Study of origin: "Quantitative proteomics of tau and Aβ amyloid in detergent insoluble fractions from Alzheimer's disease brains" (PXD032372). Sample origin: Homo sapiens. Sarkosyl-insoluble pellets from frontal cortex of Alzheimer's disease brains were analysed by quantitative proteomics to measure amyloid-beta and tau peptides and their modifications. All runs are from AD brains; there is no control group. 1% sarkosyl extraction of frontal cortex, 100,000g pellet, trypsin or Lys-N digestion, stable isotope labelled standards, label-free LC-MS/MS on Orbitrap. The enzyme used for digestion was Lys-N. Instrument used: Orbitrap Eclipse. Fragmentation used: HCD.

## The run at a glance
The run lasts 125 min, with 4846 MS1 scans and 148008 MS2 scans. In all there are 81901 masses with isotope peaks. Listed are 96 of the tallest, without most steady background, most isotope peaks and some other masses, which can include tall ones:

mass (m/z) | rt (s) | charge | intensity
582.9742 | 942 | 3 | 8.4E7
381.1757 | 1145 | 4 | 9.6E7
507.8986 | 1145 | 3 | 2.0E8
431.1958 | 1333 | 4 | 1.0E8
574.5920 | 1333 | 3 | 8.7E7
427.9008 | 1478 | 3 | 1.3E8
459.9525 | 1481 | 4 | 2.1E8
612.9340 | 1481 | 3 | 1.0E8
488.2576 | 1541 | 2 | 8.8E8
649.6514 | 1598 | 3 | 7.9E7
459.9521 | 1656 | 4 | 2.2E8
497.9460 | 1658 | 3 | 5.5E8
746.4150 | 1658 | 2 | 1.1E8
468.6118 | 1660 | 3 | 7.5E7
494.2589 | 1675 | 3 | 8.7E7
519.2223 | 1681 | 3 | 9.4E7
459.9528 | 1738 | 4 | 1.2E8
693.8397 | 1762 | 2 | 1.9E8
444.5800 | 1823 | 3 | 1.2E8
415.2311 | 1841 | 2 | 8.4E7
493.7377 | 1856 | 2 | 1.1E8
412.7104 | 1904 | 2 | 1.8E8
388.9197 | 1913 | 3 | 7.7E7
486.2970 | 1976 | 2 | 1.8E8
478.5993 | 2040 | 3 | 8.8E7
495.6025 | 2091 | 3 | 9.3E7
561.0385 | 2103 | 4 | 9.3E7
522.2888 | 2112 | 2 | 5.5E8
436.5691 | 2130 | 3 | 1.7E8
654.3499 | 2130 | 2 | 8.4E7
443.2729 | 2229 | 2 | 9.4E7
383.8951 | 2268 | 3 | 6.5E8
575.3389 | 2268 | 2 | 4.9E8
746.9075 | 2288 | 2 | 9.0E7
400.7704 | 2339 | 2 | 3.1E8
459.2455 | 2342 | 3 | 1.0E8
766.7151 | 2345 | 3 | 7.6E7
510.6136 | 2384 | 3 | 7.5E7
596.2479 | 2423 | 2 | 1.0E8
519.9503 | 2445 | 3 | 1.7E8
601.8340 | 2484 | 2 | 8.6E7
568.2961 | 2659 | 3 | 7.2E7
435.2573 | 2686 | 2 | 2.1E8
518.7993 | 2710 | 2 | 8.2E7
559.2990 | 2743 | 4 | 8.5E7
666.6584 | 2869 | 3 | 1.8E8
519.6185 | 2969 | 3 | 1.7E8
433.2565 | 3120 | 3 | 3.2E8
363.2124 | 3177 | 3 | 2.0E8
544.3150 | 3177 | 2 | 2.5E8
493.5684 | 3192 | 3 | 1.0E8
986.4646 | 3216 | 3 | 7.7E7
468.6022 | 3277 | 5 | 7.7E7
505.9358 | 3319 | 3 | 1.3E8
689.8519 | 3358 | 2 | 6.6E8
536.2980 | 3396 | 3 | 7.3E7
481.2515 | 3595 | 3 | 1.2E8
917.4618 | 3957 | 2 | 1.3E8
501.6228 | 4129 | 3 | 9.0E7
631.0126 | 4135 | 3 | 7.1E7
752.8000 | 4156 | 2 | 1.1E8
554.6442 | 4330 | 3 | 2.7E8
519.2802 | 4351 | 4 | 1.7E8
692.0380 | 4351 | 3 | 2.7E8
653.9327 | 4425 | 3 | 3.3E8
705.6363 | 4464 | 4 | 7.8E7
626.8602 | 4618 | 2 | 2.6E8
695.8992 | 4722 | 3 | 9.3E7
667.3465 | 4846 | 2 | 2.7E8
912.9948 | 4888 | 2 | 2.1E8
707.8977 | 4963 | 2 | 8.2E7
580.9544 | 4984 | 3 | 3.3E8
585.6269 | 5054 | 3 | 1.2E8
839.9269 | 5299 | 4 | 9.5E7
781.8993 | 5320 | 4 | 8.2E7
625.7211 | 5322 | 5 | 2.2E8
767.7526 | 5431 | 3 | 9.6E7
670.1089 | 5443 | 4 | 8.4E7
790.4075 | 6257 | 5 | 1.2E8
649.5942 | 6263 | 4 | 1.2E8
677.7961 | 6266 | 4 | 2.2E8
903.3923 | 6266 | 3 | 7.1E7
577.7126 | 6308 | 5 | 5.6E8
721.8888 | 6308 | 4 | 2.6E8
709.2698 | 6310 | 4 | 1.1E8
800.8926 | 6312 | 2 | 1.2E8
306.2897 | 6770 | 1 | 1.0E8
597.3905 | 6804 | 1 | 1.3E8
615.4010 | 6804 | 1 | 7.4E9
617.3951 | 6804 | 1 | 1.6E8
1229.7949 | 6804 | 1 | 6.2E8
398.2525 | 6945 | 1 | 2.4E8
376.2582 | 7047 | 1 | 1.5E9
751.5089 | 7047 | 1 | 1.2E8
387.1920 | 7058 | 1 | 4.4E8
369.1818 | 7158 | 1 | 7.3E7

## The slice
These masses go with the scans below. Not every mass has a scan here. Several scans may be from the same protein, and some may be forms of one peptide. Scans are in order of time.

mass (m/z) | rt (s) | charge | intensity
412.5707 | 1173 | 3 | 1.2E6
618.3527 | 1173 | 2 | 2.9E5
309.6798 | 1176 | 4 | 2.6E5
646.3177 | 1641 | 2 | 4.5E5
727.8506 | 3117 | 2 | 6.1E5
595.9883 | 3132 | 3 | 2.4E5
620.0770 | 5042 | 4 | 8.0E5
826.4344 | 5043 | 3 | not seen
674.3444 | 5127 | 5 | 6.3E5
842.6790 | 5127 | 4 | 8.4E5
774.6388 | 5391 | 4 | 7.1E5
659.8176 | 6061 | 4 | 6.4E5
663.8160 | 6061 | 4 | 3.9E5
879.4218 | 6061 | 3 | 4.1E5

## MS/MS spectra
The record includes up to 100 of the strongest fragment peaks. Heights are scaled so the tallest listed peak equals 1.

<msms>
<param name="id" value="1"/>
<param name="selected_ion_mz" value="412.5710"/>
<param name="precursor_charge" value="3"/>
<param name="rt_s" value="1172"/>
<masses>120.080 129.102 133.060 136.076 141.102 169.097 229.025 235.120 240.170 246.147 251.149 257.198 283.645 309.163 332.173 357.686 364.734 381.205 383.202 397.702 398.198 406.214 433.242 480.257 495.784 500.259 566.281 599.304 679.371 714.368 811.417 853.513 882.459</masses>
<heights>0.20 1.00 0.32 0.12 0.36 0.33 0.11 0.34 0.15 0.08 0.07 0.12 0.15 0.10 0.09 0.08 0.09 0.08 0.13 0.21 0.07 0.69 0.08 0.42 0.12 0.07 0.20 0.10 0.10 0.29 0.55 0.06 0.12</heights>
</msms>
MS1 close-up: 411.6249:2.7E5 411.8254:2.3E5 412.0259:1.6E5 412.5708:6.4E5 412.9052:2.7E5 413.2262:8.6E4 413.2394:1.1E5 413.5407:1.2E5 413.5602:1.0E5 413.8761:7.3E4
Putative peptide: KKPAPPHPHLN (99%)
Protein: Synapsin-3 (SYN3, O14994)
Annotated peaks: 129.102 [b2++], 406.214 [y7++], 811.417 [y7], 480.257 [y4], 141.102 [int. PA-CO], 235.120 [int. PH], 169.097 [int. PA], 133.060 [y1], 714.368 [y6], 397.702 [y7-NH3++], 566.281 [int. PPHPH], 240.170 [b2-NH3], 383.202 [y3], 257.198 [b2], 882.459 [y8], 495.784 [b9++], 309.163 [y5++], 679.371 [int. PPHPHL], 332.173 [int. PPH], 357.686 [y6++], 246.147 [y2], 500.259 [int. PAPPH], 251.149 [int. HL], 853.513 [b8]

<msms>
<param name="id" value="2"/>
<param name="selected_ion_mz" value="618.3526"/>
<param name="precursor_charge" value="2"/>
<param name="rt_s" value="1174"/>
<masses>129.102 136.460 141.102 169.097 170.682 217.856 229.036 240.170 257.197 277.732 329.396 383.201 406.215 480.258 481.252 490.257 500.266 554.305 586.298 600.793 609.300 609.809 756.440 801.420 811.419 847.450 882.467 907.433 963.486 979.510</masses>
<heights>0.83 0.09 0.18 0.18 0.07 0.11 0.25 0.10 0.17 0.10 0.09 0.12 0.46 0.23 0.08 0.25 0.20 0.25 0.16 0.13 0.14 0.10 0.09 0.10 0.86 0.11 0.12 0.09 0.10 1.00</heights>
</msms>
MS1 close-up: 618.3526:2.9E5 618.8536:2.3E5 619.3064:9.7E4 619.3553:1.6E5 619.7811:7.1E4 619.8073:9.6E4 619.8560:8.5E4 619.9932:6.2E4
The same neutral mass as scan 1, in a different charge state and at about the same time. The peaks in common include that scan's b2, y3, y4, y7, y7++ and y8.
Putative peptide: KKPAPPHPHLN (99%)
Protein: Synapsin-3 (SYN3, O14994)
Annotated peaks: 979.510 [y9], 811.419 [y7], 406.215 [y7++], 490.257 [y9++], 554.305 [y10++], 480.258 [y4], 141.102 [int. PA-CO], 169.097 [int. PA], 257.197 [b2], 383.201 [y3], 882.467 [y8], 240.170 [b2-NH3], 756.440 [b7]

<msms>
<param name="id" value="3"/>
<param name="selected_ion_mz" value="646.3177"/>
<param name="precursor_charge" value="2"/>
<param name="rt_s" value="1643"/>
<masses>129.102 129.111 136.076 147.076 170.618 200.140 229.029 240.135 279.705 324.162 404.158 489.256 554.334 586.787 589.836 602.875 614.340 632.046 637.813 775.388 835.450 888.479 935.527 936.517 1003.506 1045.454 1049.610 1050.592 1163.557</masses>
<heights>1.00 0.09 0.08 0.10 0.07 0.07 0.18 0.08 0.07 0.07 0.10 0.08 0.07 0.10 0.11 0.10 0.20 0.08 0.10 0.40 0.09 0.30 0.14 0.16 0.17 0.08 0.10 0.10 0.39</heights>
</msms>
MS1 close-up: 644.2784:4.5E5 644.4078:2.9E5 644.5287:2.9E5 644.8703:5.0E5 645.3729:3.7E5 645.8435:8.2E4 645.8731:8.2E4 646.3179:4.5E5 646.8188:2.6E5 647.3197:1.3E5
Putative peptide: KC[Carbamidomethyl]DLPSRTVDT (99%)
Protein: GTPase KRas (KRAS, P01116)
Annotated peaks: 775.388 [y7], 1163.557 [y10], 888.479 [y8], 1003.506 [y9], 586.787 [b10++], 637.813 [prec-NH3++], 404.158 [b3]

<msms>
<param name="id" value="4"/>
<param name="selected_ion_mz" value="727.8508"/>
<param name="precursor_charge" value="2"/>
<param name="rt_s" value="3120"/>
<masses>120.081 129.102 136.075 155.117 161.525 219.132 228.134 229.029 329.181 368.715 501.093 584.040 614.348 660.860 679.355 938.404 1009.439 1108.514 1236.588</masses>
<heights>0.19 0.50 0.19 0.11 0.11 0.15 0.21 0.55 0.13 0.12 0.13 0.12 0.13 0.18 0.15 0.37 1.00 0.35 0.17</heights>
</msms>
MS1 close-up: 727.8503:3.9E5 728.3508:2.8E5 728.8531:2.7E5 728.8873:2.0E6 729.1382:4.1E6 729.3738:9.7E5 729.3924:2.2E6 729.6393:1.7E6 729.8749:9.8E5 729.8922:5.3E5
Putative peptide: KTTC[Carbamidomethyl]SC[Carbamidomethyl]SLAVQLS (90%)
Protein: ATPase GET3 (GET3, O43681)
Annotated peaks: 1009.439 [b9], 938.404 [b8], 1108.514 [b10], 228.134 [int. VQ], 1236.588 [b11], 219.132 [y2], 329.181 [y3-H2O]

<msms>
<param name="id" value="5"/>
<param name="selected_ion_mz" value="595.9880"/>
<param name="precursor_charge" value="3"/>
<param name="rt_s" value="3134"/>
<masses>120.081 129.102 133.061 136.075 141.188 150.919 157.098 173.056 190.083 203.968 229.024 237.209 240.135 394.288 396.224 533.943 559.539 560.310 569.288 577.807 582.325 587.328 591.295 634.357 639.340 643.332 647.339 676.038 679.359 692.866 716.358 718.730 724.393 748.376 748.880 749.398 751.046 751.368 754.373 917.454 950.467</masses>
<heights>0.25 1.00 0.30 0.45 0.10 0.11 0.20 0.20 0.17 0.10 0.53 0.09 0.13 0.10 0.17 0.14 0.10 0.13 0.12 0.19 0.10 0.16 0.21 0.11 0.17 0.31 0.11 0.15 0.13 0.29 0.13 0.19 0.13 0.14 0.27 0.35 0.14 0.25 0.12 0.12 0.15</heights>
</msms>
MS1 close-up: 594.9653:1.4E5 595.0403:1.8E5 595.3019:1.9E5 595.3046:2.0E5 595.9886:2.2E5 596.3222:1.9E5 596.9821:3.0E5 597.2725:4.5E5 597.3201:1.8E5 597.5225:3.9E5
Putative peptide: KRVKDSEDVPMVLVGN (90%)
Protein: GTPase KRas (KRAS, P01116)
Annotated peaks: 749.398 [b13++], 643.332 [b11++], 133.061 [y1], 692.866 [b12++], 751.368 [y14++], 173.056 [y2-NH3], 577.807 [b10++], 190.083 [y2], 569.288 [b10-NH3++]

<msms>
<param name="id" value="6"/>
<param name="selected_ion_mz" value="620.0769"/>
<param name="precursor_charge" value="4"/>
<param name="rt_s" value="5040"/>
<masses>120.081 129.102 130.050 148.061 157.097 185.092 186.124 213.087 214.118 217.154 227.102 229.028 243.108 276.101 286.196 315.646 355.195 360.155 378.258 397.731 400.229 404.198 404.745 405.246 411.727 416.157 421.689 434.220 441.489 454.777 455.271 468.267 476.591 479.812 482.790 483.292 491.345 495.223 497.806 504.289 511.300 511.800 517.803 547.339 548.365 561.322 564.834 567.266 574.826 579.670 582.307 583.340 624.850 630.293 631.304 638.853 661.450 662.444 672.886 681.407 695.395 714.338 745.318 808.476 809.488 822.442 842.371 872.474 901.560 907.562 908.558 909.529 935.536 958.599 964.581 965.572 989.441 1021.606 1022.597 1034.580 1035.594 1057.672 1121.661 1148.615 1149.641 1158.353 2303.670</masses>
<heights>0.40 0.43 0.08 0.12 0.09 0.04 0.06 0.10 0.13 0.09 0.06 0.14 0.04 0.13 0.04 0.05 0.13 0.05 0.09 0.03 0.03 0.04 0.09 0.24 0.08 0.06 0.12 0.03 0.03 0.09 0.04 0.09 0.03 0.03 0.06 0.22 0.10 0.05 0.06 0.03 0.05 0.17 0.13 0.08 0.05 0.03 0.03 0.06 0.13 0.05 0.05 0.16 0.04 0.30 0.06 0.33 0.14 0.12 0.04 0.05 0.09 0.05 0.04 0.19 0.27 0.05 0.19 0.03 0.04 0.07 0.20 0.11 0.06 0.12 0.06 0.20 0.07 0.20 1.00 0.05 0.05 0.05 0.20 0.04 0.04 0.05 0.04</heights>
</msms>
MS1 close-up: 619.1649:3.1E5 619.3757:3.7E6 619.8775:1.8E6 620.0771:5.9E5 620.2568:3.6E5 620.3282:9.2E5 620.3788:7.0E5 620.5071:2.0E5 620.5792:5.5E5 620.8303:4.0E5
Putative peptide: KIDTHNIIVNQLVFPDPEKPC[Carbamidomethyl] (99%)
Protein: ATPase GET3 (GET3, O43681)
Annotated peaks: 120.081 [F immonium], 638.853 [b11++], 630.293 [y5], 842.371 [y7], 276.101 [y2], 574.826 [b10++], 517.803 [b9++], 355.195 [int. PEK], 421.689 [y7++], 695.395 [b12++], 468.267 [b8++], 411.727 [b7++], 989.441 [y8], 935.536 [b8], 822.442 [b7], 495.223 [y8++], 360.155 [int. FPD], 315.646 [y5++], 745.318 [y6], 404.198 [y3]

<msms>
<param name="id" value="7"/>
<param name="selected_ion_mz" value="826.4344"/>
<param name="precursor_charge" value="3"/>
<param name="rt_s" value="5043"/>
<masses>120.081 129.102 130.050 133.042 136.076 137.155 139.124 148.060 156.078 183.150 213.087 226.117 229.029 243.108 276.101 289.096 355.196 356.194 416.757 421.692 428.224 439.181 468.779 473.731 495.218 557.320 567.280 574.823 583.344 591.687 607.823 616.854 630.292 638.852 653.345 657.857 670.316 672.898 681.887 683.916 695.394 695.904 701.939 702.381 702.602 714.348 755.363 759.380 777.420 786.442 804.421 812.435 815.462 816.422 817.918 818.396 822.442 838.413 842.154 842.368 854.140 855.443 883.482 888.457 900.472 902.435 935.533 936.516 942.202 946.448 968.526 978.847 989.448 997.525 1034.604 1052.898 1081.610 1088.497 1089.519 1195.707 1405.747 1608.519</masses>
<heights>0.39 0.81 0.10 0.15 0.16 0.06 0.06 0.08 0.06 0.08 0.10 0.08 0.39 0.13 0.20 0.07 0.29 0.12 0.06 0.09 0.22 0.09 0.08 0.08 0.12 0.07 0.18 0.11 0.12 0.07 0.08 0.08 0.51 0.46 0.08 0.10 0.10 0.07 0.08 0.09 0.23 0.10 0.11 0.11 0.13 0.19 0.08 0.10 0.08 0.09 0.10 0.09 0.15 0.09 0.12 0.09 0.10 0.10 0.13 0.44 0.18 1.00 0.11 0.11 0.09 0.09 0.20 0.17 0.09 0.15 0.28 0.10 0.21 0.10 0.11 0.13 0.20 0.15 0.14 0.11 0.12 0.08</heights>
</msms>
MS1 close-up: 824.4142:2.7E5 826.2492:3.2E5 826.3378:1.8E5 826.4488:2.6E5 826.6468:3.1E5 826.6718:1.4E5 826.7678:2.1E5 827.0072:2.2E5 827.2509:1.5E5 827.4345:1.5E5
Same neutral mass as scan 6, at another charge and at about the same time. Recurring here: scan 6's b11++, b12++, y2, y5, y7, y7++, y8 and y8++.
Putative peptide: KIDTHNIIVNQLVFPDPEKPC[Carbamidomethyl] (99%)
Protein: ATPase GET3 (GET3, O43681)
Annotated peaks: 630.292 [y5], 638.852 [b11++], 842.368 [y7], 120.081 [F immonium], 355.196 [int. PEK], 695.394 [b12++], 989.448 [y8], 276.101 [y2], 935.533 [b8], 133.042 [C(cam) immonium], 1088.497 [y9], 495.218 [y8++], 356.194 [int. NQL], 1034.604 [b9], 574.823 [b10++], 804.421 [b7-H2O], 822.442 [b7], 439.181 [int. PDPE], 421.692 [y7++]

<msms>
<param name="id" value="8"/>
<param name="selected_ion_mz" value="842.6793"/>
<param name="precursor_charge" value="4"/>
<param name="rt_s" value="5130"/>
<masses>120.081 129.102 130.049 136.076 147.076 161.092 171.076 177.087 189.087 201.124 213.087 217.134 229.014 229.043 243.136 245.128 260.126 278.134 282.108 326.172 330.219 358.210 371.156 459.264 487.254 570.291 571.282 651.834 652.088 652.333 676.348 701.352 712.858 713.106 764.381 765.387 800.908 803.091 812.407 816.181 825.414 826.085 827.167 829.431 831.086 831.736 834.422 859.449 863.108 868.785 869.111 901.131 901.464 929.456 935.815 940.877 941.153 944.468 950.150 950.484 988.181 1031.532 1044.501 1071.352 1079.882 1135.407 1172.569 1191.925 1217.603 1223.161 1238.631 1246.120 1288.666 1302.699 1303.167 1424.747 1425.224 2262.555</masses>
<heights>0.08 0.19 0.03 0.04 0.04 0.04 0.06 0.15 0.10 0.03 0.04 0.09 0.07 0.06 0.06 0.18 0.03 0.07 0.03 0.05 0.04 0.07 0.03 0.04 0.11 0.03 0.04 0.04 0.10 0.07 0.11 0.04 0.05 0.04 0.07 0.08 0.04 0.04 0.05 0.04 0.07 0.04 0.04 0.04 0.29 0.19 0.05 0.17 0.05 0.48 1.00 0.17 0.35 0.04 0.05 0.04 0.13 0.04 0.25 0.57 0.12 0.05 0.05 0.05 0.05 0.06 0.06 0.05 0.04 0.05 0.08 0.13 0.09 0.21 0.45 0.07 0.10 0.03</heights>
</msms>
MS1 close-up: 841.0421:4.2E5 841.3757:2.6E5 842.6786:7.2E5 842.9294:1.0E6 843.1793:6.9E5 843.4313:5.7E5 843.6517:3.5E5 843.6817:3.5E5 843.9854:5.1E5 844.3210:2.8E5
Putative peptide: KC[Carbamidomethyl]DLPSRTVDTKQAQDLARSYGIPFIETSA (90%)
Protein: GTPase KRas (KRAS, P01116)
Annotated peaks: 950.484 [b25+++ M+1], 868.785 [b23+++], 901.464 [b24+++ M+1], 831.086 [b22+++], 950.150 [b25+++], 901.131 [b24+++], 859.449 [y8-H2O], 177.087 [y2], 1246.120 [b22++], 487.254 [int. PFIE], 765.387 [b13++], 120.081 [F immonium], 764.381 [y7], 278.134 [y3], 358.210 [int. TKQ], 1172.569 [b10], 326.172 [int. DLP], 800.908 [b14++], 701.352 [b12++], 1217.603 [b21++], 136.076 [Y immonium], 260.126 [y3-H2O]

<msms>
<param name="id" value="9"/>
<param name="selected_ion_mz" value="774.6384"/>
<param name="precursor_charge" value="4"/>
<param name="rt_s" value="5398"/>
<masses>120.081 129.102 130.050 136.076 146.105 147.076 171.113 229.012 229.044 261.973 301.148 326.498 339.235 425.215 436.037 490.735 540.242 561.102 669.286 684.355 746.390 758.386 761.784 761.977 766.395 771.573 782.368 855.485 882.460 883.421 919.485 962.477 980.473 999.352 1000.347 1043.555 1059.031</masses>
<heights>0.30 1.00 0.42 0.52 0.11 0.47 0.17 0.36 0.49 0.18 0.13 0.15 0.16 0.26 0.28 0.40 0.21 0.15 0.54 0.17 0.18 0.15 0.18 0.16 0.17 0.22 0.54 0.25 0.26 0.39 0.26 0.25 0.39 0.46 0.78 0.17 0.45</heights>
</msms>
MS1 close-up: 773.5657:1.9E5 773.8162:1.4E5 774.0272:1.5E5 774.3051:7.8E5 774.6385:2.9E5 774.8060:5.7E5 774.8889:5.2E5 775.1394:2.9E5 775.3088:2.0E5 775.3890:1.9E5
Putative peptide: KSALTIQLIQNHFVDEYDPTIEDSYR (90%)
Protein: GTPase KRas (KRAS, P01116) (or a close relative)
Annotated peaks: 782.368 [y6], 669.286 [y5], 136.076 [Y immonium], 490.735 [y8++], 980.473 [y8], 883.421 [y7], 120.081 [F immonium], 919.485 [b16++], 425.215 [y3], 540.242 [y4]

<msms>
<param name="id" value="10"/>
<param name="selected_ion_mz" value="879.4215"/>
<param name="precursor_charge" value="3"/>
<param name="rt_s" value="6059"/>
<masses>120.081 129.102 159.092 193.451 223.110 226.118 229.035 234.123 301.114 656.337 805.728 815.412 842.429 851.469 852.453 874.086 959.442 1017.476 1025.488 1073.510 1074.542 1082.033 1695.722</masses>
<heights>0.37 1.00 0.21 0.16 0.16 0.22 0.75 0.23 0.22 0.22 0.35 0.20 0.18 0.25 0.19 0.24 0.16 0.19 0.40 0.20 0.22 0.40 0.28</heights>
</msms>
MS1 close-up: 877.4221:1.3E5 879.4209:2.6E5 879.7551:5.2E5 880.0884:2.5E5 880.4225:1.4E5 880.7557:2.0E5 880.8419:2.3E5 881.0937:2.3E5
Putative peptide: KNINDAWVC[Carbamidomethyl]TNDMFRLALHNFG (60%)
Protein: Nuclear transport factor 2 (NUTF2, P61970), if the peptide is right
Annotated peaks: 1082.033 [b18++], 1025.488 [b17++], 120.081 [F immonium], 656.337 [b6], 301.114 [int. NDA], 226.118 [b2-NH3], 159.092 [W immonium], 1073.510 [b18-NH3++], 1017.476 [y17-H2O++], 842.429 [b7], 223.110 [y2]

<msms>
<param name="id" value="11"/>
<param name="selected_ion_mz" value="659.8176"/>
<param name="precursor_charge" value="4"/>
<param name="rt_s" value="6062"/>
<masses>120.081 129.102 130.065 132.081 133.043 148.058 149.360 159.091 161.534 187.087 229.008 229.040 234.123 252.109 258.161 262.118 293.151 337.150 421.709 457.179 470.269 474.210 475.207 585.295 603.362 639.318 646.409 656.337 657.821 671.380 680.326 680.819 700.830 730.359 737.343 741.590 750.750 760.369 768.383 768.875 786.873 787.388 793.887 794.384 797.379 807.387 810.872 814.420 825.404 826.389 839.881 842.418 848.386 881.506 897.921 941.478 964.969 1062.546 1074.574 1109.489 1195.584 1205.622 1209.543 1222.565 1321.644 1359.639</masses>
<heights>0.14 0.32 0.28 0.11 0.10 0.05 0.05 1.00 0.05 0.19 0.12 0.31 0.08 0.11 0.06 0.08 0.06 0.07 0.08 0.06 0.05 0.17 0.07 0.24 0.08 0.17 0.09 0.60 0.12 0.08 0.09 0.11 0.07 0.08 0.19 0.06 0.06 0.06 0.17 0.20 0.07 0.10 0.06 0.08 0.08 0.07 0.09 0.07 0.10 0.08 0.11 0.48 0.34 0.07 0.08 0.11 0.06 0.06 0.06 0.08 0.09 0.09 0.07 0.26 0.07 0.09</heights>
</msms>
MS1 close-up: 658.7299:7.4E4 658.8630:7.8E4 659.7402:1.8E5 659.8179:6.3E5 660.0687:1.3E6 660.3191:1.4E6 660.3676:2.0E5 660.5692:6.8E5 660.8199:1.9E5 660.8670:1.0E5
Putative peptide: KNINDAWVC[Carbamidomethyl]TNDMFRLALHNFG (90%)
Protein: Nuclear transport factor 2 (NUTF2, P61970)
Annotated peaks: 159.091 [W immonium], 656.337 [b6], 842.418 [b7], 848.386 [y14++], 585.295 [b5], 474.210 [y4], 768.383 [y13++], 639.318 [b6-NH3], 120.081 [F immonium], 941.478 [b8], 252.109 [int. HN], 839.881 [y14-NH3++], 133.043 [C(cam) immonium], 1205.622 [y10], 421.709 [b7++], 234.123 [int. NF-CO], 897.921 [y15++], 262.118 [int. NF], 814.420 [a7], 337.150 [y3], 457.179 [y4-NH3], 293.151 [b5++], 1074.574 [y9], 470.269 [b4]

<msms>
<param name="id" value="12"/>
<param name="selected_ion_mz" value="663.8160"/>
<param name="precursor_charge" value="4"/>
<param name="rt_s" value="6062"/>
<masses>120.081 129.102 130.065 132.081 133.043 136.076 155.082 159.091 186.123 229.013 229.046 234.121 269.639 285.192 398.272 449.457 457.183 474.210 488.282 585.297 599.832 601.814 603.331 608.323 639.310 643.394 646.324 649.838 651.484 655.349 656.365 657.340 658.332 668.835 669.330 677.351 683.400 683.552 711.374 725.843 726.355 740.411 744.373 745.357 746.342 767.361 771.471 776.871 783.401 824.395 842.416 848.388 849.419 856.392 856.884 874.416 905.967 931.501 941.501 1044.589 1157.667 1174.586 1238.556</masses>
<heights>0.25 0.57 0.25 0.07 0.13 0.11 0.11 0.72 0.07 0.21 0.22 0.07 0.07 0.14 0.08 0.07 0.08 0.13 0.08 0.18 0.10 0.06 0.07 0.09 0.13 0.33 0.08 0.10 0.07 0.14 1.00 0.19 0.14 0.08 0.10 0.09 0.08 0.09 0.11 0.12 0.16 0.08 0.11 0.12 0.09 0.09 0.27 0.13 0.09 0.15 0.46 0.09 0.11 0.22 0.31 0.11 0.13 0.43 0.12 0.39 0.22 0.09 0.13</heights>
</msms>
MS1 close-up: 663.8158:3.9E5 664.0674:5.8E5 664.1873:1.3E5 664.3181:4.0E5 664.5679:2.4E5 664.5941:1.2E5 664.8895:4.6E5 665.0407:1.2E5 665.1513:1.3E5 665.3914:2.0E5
Against scan 11, this peptide measures about 15.99 Da heavier. Recurring here: that scan's b5, b7 and y4. Shifted by that mass, divided by the ion's charge: scan 11's y14++ to 856.392.
Putative peptide: KNINDAWVC[Carbamidomethyl]TNDM[Oxidation]FRLALHNFG (90%)
Protein: Nuclear transport factor 2 (NUTF2, P61970)
Annotated peaks: 159.091 [W immonium], 842.416 [b7], 120.081 [F immonium], 856.392 [y14++], 585.297 [b5], 824.395 [b7-H2O], 658.332 [y6], 474.210 [y4], 133.043 [C(cam) immonium], 639.310 [b6-NH3], 725.843 [y12++], 941.501 [b8], 767.361 [y13-H2O++], 457.183 [y4-NH3], 668.835 [y11++]

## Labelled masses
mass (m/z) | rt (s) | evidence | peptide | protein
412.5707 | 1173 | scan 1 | KKPAPPHPHLN | SYN3
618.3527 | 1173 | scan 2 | KKPAPPHPHLN | SYN3
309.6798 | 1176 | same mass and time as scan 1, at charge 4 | KKPAPPHPHLN | SYN3
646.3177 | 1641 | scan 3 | KC[Carbamidomethyl]DLPSRTVDT | KRAS
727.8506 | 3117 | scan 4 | KTTC[Carbamidomethyl]SC[Carbamidomethyl]SLAVQLS | GET3
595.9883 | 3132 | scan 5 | KRVKDSEDVPMVLVGN | KRAS
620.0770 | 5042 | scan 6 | KIDTHNIIVNQLVFPDPEKPC[Carbamidomethyl] | GET3
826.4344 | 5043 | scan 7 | KIDTHNIIVNQLVFPDPEKPC[Carbamidomethyl] | GET3
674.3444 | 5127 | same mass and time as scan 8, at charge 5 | KC[Carbamidomethyl]DLPSRTVDTKQAQDLARSYGIPFIETSA | KRAS
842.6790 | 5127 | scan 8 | KC[Carbamidomethyl]DLPSRTVDTKQAQDLARSYGIPFIETSA | KRAS
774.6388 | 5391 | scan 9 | KSALTIQLIQNHFVDEYDPTIEDSYR | KRAS (or a close relative)
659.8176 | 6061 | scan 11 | KNINDAWVC[Carbamidomethyl]TNDMFRLALHNFG | NUTF2
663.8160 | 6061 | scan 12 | KNINDAWVC[Carbamidomethyl]TNDM[Oxidation]FRLALHNFG | NUTF2
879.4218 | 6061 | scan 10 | KNINDAWVC[Carbamidomethyl]TNDMFRLALHNFG (uncertain) | NUTF2, if the peptide is right

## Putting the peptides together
- Scans 3, 5, 8 and 9: 4 peptides of GTPase KRas (KRAS, P01116). These scans cover residues 16-41 and 101-146 of its 189 residues. 1 of the peptides could also come from a close relative.
- Scans 4, 6 and 7: 2 peptides of ATPase GET3 (GET3, O43681). These scans cover residues 50-62 and 269-289 of its 348 residues.